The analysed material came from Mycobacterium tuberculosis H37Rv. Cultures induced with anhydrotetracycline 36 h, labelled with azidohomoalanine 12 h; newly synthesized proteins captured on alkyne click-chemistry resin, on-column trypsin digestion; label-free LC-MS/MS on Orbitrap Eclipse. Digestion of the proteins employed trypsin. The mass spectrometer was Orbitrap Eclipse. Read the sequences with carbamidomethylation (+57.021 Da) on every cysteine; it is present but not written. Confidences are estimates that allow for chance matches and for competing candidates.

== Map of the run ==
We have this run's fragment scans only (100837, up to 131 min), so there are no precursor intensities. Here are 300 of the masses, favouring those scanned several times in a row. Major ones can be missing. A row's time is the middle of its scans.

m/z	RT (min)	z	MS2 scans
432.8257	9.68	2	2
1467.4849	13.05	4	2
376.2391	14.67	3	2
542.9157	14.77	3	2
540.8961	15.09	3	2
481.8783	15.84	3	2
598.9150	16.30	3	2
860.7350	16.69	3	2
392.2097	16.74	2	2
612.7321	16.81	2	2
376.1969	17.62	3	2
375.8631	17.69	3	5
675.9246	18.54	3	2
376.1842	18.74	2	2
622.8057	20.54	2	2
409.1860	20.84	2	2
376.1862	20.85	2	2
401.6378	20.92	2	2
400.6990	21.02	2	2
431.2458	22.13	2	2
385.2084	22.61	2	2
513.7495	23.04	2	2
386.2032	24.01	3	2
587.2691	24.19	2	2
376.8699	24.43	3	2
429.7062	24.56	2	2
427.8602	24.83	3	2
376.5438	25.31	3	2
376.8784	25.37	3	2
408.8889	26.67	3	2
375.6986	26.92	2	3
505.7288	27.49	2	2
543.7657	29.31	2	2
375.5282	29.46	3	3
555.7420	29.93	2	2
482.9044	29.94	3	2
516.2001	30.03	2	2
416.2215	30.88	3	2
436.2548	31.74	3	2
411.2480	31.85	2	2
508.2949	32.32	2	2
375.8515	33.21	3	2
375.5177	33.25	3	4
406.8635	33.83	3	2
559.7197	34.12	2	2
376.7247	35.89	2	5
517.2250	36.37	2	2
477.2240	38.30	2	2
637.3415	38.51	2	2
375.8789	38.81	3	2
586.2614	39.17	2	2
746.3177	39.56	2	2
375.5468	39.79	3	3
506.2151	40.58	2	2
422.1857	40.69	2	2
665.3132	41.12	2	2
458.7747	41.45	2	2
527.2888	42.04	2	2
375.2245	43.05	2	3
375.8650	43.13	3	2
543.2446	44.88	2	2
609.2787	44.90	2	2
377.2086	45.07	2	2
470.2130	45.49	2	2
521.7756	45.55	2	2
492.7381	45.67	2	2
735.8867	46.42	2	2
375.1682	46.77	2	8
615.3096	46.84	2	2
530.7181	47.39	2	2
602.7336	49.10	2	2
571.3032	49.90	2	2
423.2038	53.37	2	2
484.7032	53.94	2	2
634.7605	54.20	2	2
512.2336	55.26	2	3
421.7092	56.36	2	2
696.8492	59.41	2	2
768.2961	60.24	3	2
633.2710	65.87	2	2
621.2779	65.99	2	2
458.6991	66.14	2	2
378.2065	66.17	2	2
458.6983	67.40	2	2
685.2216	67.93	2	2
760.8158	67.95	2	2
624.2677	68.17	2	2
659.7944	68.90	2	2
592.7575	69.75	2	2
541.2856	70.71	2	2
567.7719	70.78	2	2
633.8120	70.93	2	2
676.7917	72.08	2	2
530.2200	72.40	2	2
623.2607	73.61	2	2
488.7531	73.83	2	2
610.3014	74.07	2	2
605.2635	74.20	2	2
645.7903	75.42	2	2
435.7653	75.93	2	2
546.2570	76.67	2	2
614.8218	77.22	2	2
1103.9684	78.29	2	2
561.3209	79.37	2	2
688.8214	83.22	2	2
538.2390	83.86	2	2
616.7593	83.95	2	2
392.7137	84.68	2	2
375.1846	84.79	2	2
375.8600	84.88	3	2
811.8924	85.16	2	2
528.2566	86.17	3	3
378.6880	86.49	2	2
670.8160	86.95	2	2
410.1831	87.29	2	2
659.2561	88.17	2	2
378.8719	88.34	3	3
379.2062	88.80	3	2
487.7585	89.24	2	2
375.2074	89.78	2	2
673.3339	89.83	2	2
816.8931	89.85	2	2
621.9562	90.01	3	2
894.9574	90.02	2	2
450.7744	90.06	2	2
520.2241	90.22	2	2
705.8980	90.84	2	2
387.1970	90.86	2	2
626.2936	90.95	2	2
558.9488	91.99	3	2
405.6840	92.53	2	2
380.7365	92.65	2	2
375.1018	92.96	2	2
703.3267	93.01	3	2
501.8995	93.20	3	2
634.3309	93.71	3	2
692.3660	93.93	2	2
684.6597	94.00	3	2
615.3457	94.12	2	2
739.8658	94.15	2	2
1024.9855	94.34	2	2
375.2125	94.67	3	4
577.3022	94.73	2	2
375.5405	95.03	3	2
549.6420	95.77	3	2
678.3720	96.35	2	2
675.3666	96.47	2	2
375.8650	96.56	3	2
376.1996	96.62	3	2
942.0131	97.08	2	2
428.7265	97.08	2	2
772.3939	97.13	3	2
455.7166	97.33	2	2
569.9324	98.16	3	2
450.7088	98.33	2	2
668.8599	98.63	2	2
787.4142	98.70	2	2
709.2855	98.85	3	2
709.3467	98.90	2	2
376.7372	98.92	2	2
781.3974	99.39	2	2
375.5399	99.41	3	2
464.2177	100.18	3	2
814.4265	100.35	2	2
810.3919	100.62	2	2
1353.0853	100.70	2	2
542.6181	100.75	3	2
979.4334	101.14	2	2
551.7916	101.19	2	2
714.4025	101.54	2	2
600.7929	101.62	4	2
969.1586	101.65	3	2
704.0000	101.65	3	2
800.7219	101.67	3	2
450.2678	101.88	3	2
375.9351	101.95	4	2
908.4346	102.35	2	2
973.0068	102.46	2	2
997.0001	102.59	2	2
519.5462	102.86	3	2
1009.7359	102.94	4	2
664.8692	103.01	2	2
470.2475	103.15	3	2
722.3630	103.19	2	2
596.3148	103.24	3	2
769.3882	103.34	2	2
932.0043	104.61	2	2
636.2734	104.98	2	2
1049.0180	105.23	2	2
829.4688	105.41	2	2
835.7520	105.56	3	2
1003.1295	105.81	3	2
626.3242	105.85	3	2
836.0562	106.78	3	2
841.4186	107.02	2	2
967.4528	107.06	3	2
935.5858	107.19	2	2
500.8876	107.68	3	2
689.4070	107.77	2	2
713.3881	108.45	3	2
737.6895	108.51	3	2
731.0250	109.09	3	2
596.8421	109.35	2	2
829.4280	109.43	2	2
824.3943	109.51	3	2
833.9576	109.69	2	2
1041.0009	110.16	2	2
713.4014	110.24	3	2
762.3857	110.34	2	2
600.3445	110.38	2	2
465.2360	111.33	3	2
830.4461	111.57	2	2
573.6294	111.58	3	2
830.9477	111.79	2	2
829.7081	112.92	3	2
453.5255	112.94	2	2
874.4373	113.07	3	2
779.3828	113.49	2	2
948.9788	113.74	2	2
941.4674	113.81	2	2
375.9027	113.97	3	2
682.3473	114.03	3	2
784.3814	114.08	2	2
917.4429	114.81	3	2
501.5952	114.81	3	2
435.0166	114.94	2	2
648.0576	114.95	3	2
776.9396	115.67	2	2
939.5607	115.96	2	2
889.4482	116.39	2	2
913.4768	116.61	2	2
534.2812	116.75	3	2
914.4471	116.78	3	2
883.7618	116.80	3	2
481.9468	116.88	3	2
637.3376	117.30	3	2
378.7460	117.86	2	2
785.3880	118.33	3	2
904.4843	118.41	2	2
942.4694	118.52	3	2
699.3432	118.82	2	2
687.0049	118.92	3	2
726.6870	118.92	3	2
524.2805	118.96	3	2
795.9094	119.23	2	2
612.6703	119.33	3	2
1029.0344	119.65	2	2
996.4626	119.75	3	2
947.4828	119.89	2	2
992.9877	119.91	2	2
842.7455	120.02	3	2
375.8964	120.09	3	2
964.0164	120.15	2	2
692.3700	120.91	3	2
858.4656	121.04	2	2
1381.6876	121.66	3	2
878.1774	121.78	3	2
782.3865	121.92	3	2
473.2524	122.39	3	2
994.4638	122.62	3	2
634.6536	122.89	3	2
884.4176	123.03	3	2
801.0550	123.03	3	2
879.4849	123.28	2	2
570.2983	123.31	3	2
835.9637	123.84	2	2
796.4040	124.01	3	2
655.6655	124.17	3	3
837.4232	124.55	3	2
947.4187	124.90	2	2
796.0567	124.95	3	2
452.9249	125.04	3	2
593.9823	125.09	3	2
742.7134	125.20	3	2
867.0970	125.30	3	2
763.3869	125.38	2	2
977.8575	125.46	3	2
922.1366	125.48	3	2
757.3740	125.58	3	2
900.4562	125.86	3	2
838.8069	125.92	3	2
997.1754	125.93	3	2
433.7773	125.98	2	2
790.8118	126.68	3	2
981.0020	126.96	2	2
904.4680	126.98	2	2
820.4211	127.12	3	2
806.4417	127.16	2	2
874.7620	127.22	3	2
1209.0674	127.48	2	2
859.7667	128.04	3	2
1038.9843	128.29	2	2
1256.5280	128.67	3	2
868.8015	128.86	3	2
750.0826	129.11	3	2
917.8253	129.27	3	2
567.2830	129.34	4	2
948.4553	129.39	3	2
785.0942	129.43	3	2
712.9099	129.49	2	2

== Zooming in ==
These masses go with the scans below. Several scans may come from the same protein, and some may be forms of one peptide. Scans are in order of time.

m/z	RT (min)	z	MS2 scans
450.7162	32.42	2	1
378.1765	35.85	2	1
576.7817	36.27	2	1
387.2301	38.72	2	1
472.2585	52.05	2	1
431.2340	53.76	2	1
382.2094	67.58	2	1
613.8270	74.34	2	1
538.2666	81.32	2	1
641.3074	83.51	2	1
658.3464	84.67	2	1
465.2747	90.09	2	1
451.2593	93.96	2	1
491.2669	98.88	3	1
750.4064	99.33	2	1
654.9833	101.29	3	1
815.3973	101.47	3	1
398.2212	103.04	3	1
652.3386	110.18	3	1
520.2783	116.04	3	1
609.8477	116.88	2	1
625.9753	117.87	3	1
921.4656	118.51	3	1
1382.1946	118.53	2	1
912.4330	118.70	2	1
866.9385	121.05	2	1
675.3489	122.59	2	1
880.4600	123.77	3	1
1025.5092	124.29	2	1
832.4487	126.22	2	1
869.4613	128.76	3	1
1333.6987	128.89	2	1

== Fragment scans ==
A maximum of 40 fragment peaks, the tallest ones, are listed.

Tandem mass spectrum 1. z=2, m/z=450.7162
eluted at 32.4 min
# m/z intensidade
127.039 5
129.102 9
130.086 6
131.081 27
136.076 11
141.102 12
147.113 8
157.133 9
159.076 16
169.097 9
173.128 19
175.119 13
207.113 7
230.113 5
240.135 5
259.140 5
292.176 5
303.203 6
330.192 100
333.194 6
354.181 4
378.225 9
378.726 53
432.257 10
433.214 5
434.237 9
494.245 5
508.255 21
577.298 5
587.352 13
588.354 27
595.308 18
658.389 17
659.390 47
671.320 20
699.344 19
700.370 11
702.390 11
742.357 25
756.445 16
Annotation:
175.119	y1
508.255	y4
671.320	y5
742.357	y6
159.076	b2
230.113	b3
259.140	y2-NH3
131.081	a2
136.076	immonium Y
Interpretation: SAAYTMTR
Probability: 99%
Protein: Putative S-adenosyl-L-methionine-dependent methyltransferase Rv0726c (Rv0726c, P9WFI7)

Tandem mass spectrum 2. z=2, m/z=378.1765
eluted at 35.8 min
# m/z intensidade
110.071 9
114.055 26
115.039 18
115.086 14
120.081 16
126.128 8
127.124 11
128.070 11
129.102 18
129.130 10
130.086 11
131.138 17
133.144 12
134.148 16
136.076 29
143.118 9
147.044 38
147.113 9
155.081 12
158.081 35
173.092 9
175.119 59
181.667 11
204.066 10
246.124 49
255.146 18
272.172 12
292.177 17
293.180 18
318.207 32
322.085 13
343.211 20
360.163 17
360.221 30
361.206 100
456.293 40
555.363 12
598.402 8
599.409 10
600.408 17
Annotation: no ion series assigned
Interpretation: not identified

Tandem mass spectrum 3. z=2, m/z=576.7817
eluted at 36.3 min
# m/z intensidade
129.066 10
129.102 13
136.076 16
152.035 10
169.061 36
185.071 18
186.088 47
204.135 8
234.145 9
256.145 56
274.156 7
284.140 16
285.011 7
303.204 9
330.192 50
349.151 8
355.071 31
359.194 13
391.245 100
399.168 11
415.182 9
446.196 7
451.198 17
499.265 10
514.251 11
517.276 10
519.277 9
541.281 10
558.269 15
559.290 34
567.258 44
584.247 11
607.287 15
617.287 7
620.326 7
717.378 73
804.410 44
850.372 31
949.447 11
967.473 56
Annotation:
204.135	y2
303.204	y3
519.277	y5
620.326	y6
717.378	y7
359.194	y7^2
804.410	y8
967.473	y9
186.088	b2
349.151	b3
129.102	y1-H2O
169.061	b2-NH3
415.182	int(PTSE)
514.251	int(PTSEV)
136.076	immonium Y
Interpretation: GQYSPTSEVGK
Probability: 99%
Protein: 2-oxoglutarate oxidoreductase subunit KorB (korB, O53181)

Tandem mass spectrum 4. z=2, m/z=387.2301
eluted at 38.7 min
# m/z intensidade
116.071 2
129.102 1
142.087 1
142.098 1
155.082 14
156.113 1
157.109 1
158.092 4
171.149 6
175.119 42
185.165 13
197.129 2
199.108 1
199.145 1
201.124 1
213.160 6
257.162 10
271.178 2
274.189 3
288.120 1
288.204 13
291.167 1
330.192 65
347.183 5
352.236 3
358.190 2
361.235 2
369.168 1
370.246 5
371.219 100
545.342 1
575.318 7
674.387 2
Annotation:
175.119	y1
288.204	y2
575.318	y5
674.387	y6
199.145	b2
157.109	y1-H2O
158.092	y1-NH3
271.178	y2-NH3
171.149	a2
288.120	int(TAD)
Interpretation: VVTADLR
Probability: 95%
Protein: Putative S-adenosyl-L-methionine-dependent methyltransferase Rv0726c (Rv0726c, P9WFI7)

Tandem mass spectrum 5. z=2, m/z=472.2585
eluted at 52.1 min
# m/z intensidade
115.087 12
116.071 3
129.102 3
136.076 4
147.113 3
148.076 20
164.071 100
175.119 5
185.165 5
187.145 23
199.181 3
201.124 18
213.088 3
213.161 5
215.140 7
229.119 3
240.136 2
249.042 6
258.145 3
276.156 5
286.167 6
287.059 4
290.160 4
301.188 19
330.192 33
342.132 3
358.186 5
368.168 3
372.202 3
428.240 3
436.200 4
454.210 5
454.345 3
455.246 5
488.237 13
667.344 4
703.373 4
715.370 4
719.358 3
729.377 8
Annotation:
147.113	y1
301.188	y3
729.377	y7
215.140	b2
129.102	y1-H2O
187.145	a2
Interpretation: TLAELDPGK
Probability: 90%
Protein: Oligopeptide-binding protein OppA (oppA, P9WGU5)

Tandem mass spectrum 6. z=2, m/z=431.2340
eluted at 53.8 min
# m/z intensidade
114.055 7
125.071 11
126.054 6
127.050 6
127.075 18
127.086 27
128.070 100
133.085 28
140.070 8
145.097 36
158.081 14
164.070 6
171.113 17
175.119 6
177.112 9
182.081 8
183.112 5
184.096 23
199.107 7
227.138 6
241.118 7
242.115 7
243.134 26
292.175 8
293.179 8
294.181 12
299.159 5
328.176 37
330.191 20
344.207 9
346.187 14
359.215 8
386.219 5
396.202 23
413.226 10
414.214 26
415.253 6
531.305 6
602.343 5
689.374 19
Annotation:
175.119	y1
531.305	y4
602.343	y5
689.374	y6
242.115	b3-H2O
145.097	a2
Interpretation: TASAGLWR
Probability: 90%
Protein: Probable carboxylic ester hydrolase LipM (lipM, Q50681)

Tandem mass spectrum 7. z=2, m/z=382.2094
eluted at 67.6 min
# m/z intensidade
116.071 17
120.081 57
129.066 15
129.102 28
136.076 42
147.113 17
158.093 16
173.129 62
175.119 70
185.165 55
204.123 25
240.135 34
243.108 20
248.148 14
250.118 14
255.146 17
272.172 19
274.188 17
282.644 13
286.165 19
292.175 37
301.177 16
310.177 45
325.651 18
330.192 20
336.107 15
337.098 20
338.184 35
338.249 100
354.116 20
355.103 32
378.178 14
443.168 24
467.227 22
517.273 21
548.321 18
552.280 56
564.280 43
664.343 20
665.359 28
Annotation:
175.119	y1
338.184	y2
548.321	y4
129.066	b2
158.093	y1-NH3
136.076	immonium Y
Interpretation: GASIPYR
Probability: 60%
Protein: Probable conserved transmembrane protein (Rv0143c, P96820), if the peptide is right

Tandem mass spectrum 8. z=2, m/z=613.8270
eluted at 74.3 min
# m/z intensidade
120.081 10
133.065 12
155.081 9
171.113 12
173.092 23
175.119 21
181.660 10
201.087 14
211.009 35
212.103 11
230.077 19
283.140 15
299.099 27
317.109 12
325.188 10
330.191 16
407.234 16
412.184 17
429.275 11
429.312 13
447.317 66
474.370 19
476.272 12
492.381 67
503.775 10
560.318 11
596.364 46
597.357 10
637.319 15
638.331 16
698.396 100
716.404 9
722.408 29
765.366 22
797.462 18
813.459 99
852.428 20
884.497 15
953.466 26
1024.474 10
Annotation:
175.119	y1
698.396	y6
797.462	y7
230.077	b2
317.109	b3
299.099	b3-H2O
412.184	b4-H2O
325.188	int(PVQ)
Interpretation: NDSLVPVQQAR
Probability: 99%
Protein: Probable carboxylic ester hydrolase LipM (lipM, Q50681)

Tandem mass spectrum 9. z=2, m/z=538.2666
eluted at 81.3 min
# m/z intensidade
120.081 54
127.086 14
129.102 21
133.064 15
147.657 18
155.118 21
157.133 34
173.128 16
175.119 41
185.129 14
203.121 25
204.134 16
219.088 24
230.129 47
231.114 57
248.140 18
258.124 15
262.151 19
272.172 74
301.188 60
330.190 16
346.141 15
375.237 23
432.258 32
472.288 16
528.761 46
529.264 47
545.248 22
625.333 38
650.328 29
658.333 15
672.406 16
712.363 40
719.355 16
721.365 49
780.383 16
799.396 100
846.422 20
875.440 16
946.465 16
Annotation: no ion series assigned
Interpretation: unknown
Several fragments fit a peptide of similar m/z: QFSSSYLSR, 2+, precursor 537.76. Ions: y1 175.119, y2 262.151, y3 375.237, y5 625.333, y6 712.363, y7 799.396, y8 946.465

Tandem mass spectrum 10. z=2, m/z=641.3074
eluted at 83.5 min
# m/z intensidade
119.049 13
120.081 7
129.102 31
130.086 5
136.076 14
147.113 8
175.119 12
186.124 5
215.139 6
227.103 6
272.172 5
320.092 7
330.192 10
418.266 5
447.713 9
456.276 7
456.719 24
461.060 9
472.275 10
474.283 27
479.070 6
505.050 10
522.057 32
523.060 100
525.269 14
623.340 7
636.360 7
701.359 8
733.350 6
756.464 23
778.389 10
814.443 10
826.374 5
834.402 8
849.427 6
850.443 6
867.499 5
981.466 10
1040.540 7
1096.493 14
Annotation:
175.119	y1
733.350	y6
834.402	y7
981.466	y8
1096.493	y9
186.124	b2
120.081	immonium F
Interpretation: GKDFTSDQEVR
Probability: 90%
Protein: 2-oxoglutarate oxidoreductase subunit KorB (korB, O53181)

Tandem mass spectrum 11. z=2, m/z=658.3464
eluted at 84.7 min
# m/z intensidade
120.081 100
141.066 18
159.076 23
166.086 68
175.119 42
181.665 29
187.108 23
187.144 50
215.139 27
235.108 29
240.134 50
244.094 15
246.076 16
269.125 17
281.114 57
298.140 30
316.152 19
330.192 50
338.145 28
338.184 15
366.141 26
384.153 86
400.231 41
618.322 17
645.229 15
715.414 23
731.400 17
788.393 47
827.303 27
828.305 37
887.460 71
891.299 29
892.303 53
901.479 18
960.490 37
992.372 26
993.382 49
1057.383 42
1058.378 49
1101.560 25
Annotation:
175.119	y1
788.393	y8
901.479	y9
1101.560	y11
215.139	b2
187.144	a2
Interpretation: TLAELGATPTADR
Probability: 90%
Protein: Putative S-adenosyl-L-methionine-dependent methyltransferase Rv0726c (Rv0726c, P9WFI7)
Another precursor seems to contribute: DVTIGDTTIPAGR, 2+, precursor 658.35. Ions: b3 316.152, y4 400.231, y7 715.414, y9 887.460

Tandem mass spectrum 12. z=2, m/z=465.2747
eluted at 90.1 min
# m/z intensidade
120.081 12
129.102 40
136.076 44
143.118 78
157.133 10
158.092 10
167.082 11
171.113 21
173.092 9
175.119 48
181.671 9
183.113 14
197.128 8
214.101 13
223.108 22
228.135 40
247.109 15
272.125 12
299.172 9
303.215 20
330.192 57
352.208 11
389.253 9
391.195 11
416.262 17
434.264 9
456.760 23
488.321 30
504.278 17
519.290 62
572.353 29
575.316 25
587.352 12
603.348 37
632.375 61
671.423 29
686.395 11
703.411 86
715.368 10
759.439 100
Annotation:
175.119	y1
389.253	y3
488.321	y4
603.348	y5
759.439	y7
171.113	b2
228.135	b3
158.092	y1-NH3
143.118	a2
456.760	prec-NH3^2
272.125	int(GVD)
Interpretation: AVGVDVLTR
Probability: 99%
Protein: Putative S-adenosyl-L-methionine-dependent methyltransferase Rv0726c (Rv0726c, P9WFI7)
Another precursor seems to contribute: AGVALTDRK, 2+, precursor 465.77. Ions: b4 299.172, y2 303.215, y4 519.290, y5 632.375, y6 703.411

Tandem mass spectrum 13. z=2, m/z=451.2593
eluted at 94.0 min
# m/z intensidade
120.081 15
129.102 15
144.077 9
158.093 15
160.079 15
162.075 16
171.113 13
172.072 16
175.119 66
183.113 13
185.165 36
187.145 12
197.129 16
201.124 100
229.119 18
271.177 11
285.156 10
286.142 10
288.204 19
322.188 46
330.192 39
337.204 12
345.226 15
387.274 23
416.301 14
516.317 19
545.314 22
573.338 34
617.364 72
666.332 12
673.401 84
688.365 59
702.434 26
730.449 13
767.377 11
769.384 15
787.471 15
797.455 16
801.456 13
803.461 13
Annotation:
175.119	y1
288.204	y2
387.274	y3
516.317	y4
617.364	y5
730.449	y6
787.471	y7
172.072	b2
285.156	b3
158.093	y1-NH3
271.177	y2-NH3
144.077	a2
Interpretation: NGLTEVLR
Probability: 99%
Protein: 2-oxoglutarate oxidoreductase subunit KorB (korB, O53181)

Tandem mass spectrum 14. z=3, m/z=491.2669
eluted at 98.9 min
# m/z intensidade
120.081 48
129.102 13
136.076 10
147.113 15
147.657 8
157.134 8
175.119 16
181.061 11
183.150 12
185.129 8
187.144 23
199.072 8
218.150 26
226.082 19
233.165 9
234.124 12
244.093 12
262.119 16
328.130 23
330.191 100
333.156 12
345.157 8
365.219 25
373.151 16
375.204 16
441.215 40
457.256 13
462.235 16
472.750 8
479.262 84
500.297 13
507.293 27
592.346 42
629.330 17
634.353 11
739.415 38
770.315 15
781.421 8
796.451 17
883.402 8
Annotation:
175.119	y1
472.750	y9^2
629.330	y12^2
187.144	a2
Interpretation: TLAELGATPTADRR
Probability: 60%
Protein: Putative S-adenosyl-L-methionine-dependent methyltransferase Rv0726c (Rv0726c, P9WFI7), if the peptide is right

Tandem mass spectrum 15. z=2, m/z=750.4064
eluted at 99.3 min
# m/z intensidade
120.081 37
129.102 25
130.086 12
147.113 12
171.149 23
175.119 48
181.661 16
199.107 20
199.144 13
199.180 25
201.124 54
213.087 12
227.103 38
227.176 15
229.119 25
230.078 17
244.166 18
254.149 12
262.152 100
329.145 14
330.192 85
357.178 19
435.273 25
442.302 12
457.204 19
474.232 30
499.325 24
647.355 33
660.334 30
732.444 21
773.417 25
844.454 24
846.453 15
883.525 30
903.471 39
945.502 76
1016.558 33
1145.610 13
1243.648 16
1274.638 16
Annotation:
175.119	y1
262.152	y2
474.232	y4
660.334	y6
773.417	y7
844.454	y8
945.502	y9
227.176	b2
457.204	y4-NH3
199.180	a2
329.145	int(DNV)
Interpretation: LLDNVTALSVPDSR
Probability: 99%
Protein: Putative S-adenosyl-L-methionine-dependent methyltransferase Rv0726c (Rv0726c, P9WFI7)
Another precursor seems to contribute: DLQFNPSTVGPVVK, 2+, precursor 750.91. Ions: y1 147.113, b2 229.119, b3 357.178, y4 442.302, y5 499.325, y9 883.525

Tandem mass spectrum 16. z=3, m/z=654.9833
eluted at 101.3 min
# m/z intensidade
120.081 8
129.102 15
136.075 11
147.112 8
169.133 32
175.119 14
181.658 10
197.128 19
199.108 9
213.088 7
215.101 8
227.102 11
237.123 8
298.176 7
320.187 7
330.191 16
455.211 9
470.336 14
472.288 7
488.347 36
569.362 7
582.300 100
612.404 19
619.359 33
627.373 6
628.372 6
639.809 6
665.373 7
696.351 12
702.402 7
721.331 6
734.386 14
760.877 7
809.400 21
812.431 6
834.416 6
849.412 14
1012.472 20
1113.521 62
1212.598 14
Annotation:
175.119	y1
320.187	y6^2
582.300	y12^2
639.809	y13^2
696.351	y14^2
760.877	y15^2
809.400	y16^2
215.101	b2
834.416	y8-NH3
455.211	int(PELD)
Interpretation: VDMPELDPSGAPDRPGGPR
Probability: 90%
Protein: Conserved protein (Rv1232c, O86315)
Another precursor seems to contribute: PVTYDDFPSLR, 2+, precursor 655.33. Ions: b2 197.128, b3 298.176, y4 472.288, y5 619.359, y6 734.386, y7 849.412, y8 1012.472, y9 1113.521

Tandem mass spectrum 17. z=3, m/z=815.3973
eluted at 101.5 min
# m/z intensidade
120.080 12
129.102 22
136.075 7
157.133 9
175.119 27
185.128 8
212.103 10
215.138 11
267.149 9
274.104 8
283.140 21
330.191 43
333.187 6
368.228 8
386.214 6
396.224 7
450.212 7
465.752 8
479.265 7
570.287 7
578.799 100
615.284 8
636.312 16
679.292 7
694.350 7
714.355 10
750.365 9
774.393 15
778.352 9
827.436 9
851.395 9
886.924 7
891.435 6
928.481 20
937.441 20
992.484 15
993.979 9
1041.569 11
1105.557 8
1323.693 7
Annotation:
175.119	y1
774.393	y7
465.752	y8^2
578.799	y10^2
636.312	y11^2
750.365	y13^2
851.395	y15^2
886.924	y16^2
937.441	y17^2
993.979	y18^2
185.128	b2
570.287	y10-NH3^2
157.133	a2
212.103	int(PN)
215.138	int(LT)
274.104	int(SGE)
283.140	int(PNA)
Interpretation: LASGELTASDIDDPERPNASMVR
Probability: 99%
Protein: Putative S-adenosyl-L-methionine-dependent methyltransferase Rv0726c (Rv0726c, P9WFI7)

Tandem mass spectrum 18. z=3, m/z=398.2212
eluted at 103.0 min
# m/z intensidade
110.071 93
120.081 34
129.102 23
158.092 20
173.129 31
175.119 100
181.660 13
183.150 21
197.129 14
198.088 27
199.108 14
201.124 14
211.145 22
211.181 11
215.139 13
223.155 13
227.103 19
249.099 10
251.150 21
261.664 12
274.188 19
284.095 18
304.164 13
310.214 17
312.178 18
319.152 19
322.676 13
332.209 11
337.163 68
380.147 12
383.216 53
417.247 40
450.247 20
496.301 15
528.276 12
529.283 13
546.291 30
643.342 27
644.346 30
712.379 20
Annotation:
175.119	y1
304.164	y2
417.247	y3
546.291	y4
643.342	y5
337.163	b3
450.247	b4
158.092	y1-NH3
528.276	y4-H2O
319.152	b3-H2O
197.129	int(VP)
199.108	int(PE-CO)
223.155	int(HL-CO)
227.103	int(PE)
251.150	int(HL)
310.214	int(LVP)
110.071	immonium H
529.283	y4-H2O+i
644.346	y5+i
Interpretation: AQHLVPELER isolated at M+1
Probability: 90%
Other contenders: KHRQYPAHR (5%)
Protein: Sulfite reductase [ferredoxin] (sir, P9WJ03)

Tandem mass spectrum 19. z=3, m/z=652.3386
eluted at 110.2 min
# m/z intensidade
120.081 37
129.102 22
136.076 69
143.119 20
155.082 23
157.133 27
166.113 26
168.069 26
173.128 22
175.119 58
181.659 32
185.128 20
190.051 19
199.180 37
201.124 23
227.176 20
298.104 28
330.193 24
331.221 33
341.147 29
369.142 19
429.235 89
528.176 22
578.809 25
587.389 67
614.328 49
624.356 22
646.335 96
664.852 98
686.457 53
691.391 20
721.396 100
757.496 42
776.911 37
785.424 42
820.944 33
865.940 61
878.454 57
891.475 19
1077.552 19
Annotation:
175.119	y1
331.221	y2
166.113	y2^2
429.235	y8^2
578.809	y11^2
614.328	y12^2
664.852	y13^2
721.396	y14^2
785.424	y15^2
820.944	y16^2
878.454	y17^2
776.911	y15-NH3^2
298.104	b3-NH3
369.142	b4-NH3
646.335	prec-H2O^3
155.082	int(GP)
157.133	int(AL-CO)
185.128	int(AL)
Interpretation: QADAQLTAALDSGLGPDRR
Probability: 99%
Protein: Probable carboxylic ester hydrolase LipM (lipM, Q50681)

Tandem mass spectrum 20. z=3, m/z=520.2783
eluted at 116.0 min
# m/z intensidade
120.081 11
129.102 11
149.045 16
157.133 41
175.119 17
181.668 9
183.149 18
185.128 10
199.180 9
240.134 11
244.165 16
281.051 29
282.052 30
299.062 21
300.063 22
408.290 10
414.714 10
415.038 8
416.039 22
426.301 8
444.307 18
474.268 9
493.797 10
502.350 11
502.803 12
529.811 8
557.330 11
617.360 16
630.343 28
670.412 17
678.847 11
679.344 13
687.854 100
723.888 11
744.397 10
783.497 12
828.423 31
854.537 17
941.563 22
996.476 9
Annotation:
175.119	y1
617.360	y5
630.343	y11^2
687.854	y12^2
744.397	y13^2
185.128	b2
678.847	y12-H2O^2
679.344	y12-NH3^2
157.133	a2
Interpretation: ALDSDRNGLTEVLR
Probability: 90%
Protein: 2-oxoglutarate oxidoreductase subunit KorB (korB, O53181)
Another precursor seems to contribute: VSALLEALPK, 2+, precursor 520.82. Ions: y2 244.165, y5 557.330, y6 670.412, y7 783.497, y8 854.537, y9 941.563

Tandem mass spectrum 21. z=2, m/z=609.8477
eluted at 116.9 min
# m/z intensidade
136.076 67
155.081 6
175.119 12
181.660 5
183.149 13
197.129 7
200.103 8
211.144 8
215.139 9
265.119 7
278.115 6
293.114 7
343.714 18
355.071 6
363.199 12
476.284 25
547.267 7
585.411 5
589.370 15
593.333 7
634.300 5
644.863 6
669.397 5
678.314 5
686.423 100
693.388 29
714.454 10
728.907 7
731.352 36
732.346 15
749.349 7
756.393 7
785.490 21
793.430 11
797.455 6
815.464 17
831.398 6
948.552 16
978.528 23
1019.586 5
Annotation:
175.119	y1
585.411	y5
714.454	y6
785.490	y7
948.552	y8
1019.586	y9
200.103	b3
136.076	immonium Y
Interpretation: AGAAYAELALLR
Probability: 99%
Protein: 5'-3' exonuclease (Rv2090, P9WNU3) (or a close relative)

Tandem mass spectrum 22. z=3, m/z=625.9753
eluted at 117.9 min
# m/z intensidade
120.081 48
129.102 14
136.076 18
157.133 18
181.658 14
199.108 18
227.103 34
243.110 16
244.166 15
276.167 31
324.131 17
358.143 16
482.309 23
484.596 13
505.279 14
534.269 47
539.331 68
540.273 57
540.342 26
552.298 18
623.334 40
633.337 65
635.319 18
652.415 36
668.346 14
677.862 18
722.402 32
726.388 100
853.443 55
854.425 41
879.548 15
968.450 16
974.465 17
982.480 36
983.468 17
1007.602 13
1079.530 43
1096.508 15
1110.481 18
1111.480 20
Annotation:
505.279	y4
668.346	y5
968.450	y8
1096.508	y10
324.131	b3
534.269	b5
633.337	b6
1079.530	b11
540.273	b11^2
129.102	y1-H2O
243.110	int(GAN)
120.081	immonium F
136.076	immonium Y
Interpretation: HGEPIVFGANGEYCVVK
Probability: 99%
Protein: 2-oxoglutarate oxidoreductase subunit KorB (korB, O53181)
Another precursor seems to contribute: ATPEMVAFMVR, 2+, precursor 626.32. Ions: y4 552.298, y5 623.334, y6 722.402, y7 853.443

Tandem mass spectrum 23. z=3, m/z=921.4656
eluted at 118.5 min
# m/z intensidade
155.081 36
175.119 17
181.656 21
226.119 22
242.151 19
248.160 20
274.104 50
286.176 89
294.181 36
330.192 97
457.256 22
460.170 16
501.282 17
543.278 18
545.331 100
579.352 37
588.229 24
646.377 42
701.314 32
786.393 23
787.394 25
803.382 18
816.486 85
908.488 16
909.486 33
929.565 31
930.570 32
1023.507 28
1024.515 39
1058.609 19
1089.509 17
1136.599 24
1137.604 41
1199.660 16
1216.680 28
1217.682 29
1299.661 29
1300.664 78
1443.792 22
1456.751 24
Annotation:
248.160	y2
545.331	y5
646.377	y6
816.486	y8
929.565	y9
1058.609	y10
1216.680	y12
460.170	b5
588.229	b6
701.314	b7
1089.509	b11
1199.660	y12-NH3
1300.664	y26-H2O^2
242.151	int(LAG)
274.104	int(TGD)
930.570	y9+i
1217.682	y12+i
Interpretation: SGDEAQLMTGVTGDLAGTELGLTPSLTK
Probability: 90%
Protein: 2-oxoglutarate oxidoreductase subunit KorB (korB, O53181)

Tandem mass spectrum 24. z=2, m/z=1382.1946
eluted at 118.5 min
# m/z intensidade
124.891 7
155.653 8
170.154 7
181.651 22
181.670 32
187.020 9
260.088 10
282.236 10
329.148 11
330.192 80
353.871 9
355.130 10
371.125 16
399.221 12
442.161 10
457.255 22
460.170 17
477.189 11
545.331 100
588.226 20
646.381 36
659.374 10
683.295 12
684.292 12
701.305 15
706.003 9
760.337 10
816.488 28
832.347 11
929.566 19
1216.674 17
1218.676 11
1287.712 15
Annotation:
545.331	y5
646.381	y6
816.488	y8
929.566	y9
1216.674	y12
1287.712	y13
260.088	b3
460.170	b5
588.226	b6
701.305	b7
832.347	b8
371.125	b4-H2O
442.161	b5-H2O
683.295	b7-H2O
684.292	b7-NH3
329.148	int(EAQ)
399.221	int(LTPS)
Interpretation: SGDEAQLMTGVTGDLAGTELGLTPSLTK isolated at M+1
Probability: 90%
Protein: 2-oxoglutarate oxidoreductase subunit KorB (korB, O53181)

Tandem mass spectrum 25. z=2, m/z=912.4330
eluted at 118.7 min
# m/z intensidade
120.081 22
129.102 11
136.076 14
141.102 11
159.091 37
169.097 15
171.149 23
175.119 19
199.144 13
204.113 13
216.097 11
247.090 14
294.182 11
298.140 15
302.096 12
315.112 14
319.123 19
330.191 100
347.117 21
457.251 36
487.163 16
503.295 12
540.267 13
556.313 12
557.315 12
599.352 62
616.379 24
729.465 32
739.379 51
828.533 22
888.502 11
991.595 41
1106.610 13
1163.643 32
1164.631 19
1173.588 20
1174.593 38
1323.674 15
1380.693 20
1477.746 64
Annotation:
175.119	y1
503.295	y4
616.379	y5
729.465	y6
828.533	y7
991.595	y8
1163.643	y10
1323.674	y11
1380.693	y12
1477.746	y13
739.379	y13^2
347.117	b2
599.352	y5-NH3
319.123	a2
216.097	int(NT)
315.112	int(CPG)
487.163	int(PGCGD)
136.076	immonium Y
159.091	immonium W
Interpretation: WCPGCGDYVILNTIR
Probability: 99%
Protein: 2-oxoglutarate oxidoreductase subunit KorB (korB, O53181)

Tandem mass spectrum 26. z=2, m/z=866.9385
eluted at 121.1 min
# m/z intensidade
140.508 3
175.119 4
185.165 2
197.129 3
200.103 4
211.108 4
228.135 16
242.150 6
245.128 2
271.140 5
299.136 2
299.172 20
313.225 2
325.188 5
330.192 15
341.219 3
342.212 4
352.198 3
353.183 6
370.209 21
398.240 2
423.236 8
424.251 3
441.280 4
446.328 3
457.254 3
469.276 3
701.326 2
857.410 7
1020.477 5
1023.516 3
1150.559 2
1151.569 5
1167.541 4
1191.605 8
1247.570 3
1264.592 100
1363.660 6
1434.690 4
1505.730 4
Annotation:
175.119	y1
423.236	y3
701.326	y5
857.410	y7
1020.477	y8
1167.541	y9
1264.592	y10
1363.660	y11
1434.690	y12
1505.730	y13
228.135	b2
299.172	b3
370.209	b4
469.276	b5
1247.570	y10-NH3
211.108	b2-NH3
352.198	b4-H2O
353.183	b4-NH3
342.212	a4
441.280	a5
197.129	int(VP)
200.103	int(QA)
242.150	int(AAV)
245.128	int(PF)
271.140	int(QAA)
Interpretation: VQAAVPFYGVYDFTR
Probability: 99%
Protein: Probable carboxylic ester hydrolase LipM (lipM, Q50681)

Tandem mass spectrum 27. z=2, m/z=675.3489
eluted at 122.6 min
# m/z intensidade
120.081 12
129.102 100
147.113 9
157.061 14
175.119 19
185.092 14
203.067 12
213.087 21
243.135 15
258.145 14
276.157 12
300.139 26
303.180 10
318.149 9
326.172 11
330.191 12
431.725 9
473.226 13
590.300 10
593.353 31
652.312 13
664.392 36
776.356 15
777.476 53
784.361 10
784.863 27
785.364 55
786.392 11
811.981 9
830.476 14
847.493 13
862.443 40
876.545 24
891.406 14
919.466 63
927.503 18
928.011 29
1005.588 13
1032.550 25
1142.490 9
Annotation:
175.119	y1
652.312	y6
862.443	y8
431.725	y8^2
919.466	y9
1032.550	y10
318.149	b3
300.139	b3-H2O
120.081	immonium F
Interpretation: MSVLGPLGESFGR
Probability: 90%
Protein: Conserved protein (Rv1232c, O86315)

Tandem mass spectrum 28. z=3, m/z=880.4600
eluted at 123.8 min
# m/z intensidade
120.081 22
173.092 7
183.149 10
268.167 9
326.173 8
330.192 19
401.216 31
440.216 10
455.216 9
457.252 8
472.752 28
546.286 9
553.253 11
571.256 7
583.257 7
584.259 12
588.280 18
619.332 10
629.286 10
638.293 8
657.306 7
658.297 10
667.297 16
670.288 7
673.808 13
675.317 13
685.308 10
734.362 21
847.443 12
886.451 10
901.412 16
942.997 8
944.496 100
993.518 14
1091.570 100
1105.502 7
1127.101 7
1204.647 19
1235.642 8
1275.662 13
Annotation:
401.216	y3
886.451	y16^2
942.997	y17^2
993.518	y18^2
1091.570	y20^2
1127.101	y21^2
440.216	b5-H2O
268.167	int(APV)
120.081	immonium F
Interpretation: VATDAPVTLSTPTDRFPLVAADPER
Probability: 90%
Protein: 5'-3' exonuclease (Rv2090, P9WNU3)
Another precursor seems to contribute: ATLGNMSPEFGSTAAIFPIDEETIK, 3+, precursor 880.44. Ions: b2 173.092, b6 588.280, y5 619.332, b7 675.317, y6 734.362, y7 847.443, b9 901.412, y8 944.496, b11 1105.502, y10 1204.647

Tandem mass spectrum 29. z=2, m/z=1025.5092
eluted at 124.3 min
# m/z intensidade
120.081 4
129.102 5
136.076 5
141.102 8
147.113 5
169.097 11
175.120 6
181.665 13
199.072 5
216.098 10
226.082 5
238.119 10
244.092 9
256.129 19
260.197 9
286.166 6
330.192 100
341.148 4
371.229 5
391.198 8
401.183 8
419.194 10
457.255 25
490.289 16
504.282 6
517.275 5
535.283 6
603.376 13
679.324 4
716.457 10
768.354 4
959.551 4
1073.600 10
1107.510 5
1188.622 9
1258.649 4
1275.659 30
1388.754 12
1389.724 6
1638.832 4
Annotation:
147.113	y1
260.197	y2
490.289	y4
603.376	y5
716.457	y6
959.551	y8
1073.600	y9
1188.622	y10
1275.659	y11
1388.754	y12
1638.832	y14
244.092	b2
341.148	b3
129.102	y1-H2O
371.229	y3-H2O
1258.649	y11-NH3
226.082	b2-H2O
216.098	a2
238.119	int(PAS-H2O)
256.129	int(PAS)
419.194	int(PASY)
136.076	immonium Y
Interpretation: NEPASYLSDNGWLLTEIK
Probability: 99%
Protein: Putative S-adenosyl-L-methionine-dependent methyltransferase Rv0726c (Rv0726c, P9WFI7)

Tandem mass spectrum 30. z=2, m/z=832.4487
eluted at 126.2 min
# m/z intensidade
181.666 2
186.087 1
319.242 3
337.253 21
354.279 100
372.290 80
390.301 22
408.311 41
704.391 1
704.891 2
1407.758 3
Annotation:
1407.758	y14
704.391	y14^2
186.087	b2
704.891	y14^2+i
Interpretation: NAAPSGTAALQSLLHGR
Probability: 60%
Protein: 2-oxoglutarate oxidoreductase subunit KorB (korB, O53181), if the peptide is right

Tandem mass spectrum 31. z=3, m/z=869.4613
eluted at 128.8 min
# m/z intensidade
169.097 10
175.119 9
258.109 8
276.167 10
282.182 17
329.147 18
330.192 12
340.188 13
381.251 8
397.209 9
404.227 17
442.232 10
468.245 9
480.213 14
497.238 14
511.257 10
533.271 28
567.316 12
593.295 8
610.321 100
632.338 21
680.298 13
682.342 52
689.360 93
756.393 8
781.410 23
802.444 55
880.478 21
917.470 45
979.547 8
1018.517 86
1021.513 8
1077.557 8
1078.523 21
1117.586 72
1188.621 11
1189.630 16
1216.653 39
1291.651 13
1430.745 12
Annotation:
175.119	y1
276.167	y2
404.227	y3
533.271	y4
632.338	y5
689.360	y6
802.444	y7
917.470	y8
1018.517	y9
1117.586	y10
1216.653	y11
1430.745	y13
329.147	b3
497.238	b5
610.321	b6
1077.557	b11
1291.651	b13
1188.621	y23-NH3^2
480.213	b5-NH3
593.295	b6-NH3
169.097	int(PA)
258.109	int(EQ)
282.182	int(PAL)
340.188	int(LPE)
397.209	int(DPAL)
468.245	int(PELAG)
567.316	int(PELAGV)
Interpretation: VNDPALPELAGVDVVVTDLGVEQTR
Probability: 99%
Protein: Conserved protein (Rv1232c, O86315)

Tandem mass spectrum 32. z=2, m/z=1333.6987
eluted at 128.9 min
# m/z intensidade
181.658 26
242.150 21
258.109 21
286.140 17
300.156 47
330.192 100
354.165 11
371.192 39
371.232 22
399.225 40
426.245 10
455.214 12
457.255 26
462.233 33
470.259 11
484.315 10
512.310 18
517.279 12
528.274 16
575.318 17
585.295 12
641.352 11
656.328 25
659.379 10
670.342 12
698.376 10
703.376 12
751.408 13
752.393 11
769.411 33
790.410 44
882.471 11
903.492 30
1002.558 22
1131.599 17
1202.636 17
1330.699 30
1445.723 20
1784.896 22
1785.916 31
Annotation:
462.233	y4
575.318	y5
703.376	y6
790.410	y7
903.492	y8
1002.558	y9
1131.599	y10
1202.636	y11
1330.699	y12
1445.723	y13
1784.896	y16
300.156	b3
399.225	b4
512.310	b5
769.411	b7
751.408	b7-H2O
371.232	a4
484.315	a5
242.150	int(LQ)
258.109	int(QE)
286.140	int(ADV)
371.192	int(LQE)
455.214	int(PELD)
470.259	int(VLQE)
Interpretation: LADVLQELPELDQAEVLSQLGTER
Probability: 99%
Protein: Conserved protein (Rv1232c, O86315)

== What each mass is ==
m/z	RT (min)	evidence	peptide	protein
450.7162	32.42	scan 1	SAAYTMTR	Rv0726c
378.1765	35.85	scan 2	unassigned	-
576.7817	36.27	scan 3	GQYSPTSEVGK	korB
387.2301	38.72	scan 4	VVTADLR	Rv0726c
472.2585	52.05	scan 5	TLAELDPGK	oppA
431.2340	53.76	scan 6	TASAGLWR	lipM
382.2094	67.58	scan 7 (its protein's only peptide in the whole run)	GASIPYR (uncertain)	Probable conserved transmembrane protein (P96820), if the peptide is right (rests on one peptide)
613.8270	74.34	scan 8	NDSLVPVQQAR	lipM
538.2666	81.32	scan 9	unassigned	-
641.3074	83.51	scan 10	GKDFTSDQEVR	korB
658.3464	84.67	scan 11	TLAELGATPTADR	Rv0726c
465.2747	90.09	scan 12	AVGVDVLTR	Rv0726c
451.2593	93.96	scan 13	NGLTEVLR	korB
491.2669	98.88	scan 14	TLAELGATPTADRR (uncertain)	Rv0726c, if the peptide is right
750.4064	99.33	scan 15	LLDNVTALSVPDSR	Rv0726c
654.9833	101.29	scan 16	VDMPELDPSGAPDRPGGPR	Conserved protein (O86315)
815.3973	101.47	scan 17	LASGELTASDIDDPERPNASMVR	Rv0726c
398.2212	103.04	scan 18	AQHLVPELER isolated at M+1	sir
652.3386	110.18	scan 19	QADAQLTAALDSGLGPDRR	lipM
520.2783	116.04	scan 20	ALDSDRNGLTEVLR	korB
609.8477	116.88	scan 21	AGAAYAELALLR	Rv2090 (or a close relative)
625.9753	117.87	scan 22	HGEPIVFGANGEYCVVK	korB
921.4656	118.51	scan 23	SGDEAQLMTGVTGDLAGTELGLTPSLTK	korB
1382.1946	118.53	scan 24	SGDEAQLMTGVTGDLAGTELGLTPSLTK isolated at M+1	korB
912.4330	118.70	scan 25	WCPGCGDYVILNTIR	korB
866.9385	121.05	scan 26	VQAAVPFYGVYDFTR	lipM
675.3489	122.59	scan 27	MSVLGPLGESFGR	Conserved protein (O86315)
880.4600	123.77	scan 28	VATDAPVTLSTPTDRFPLVAADPER	Rv2090
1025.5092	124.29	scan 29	NEPASYLSDNGWLLTEIK	Rv0726c
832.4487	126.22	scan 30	NAAPSGTAALQSLLHGR (uncertain)	korB, if the peptide is right
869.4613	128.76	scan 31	VNDPALPELAGVDVVVTDLGVEQTR	Conserved protein (O86315)
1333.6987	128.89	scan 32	LADVLQELPELDQAEVLSQLGTER	Conserved protein (O86315)

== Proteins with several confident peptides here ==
- Scans 1, 4, 11, 12, 15, 17 and 29: 7 peptides of Putative S-adenosyl-L-methionine-dependent methyltransferase Rv0726c (Rv0726c, P9WFI7). These scans cover residues 53-84, 148-160, 162-168, 205-218, 265-282 and 342-349 of its 367 residues. Scan 14 may belong here too.
- Scans 3, 10, 13, 20, 22, 23, 24 and 25: 7 peptides of 2-oxoglutarate oxidoreductase subunit KorB (korB, O53181). These scans cover residues 4-31, 44-69, 168-178, 209-222 and 264-280 of its 373 residues. Scan 30 may belong here too.
- Scans 6, 8, 19 and 26: 4 peptides of Probable carboxylic ester hydrolase LipM (lipM, Q50681). These scans cover residues 100-126, 290-304 and 356-366 of its 431 residues.
- Scans 16, 27, 31 and 32: 4 peptides of Conserved protein (Rv1232c, O86315). These scans cover residues 15-27, 104-128, 213-236 and 417-435 of its 435 residues.
- Scans 21 and 28: 2 peptides of 5'-3' exonuclease (Rv2090, P9WNU3). These scans cover residues 191-202 and 268-292 of its 318 residues. 1 of the peptides could also come from a close relative.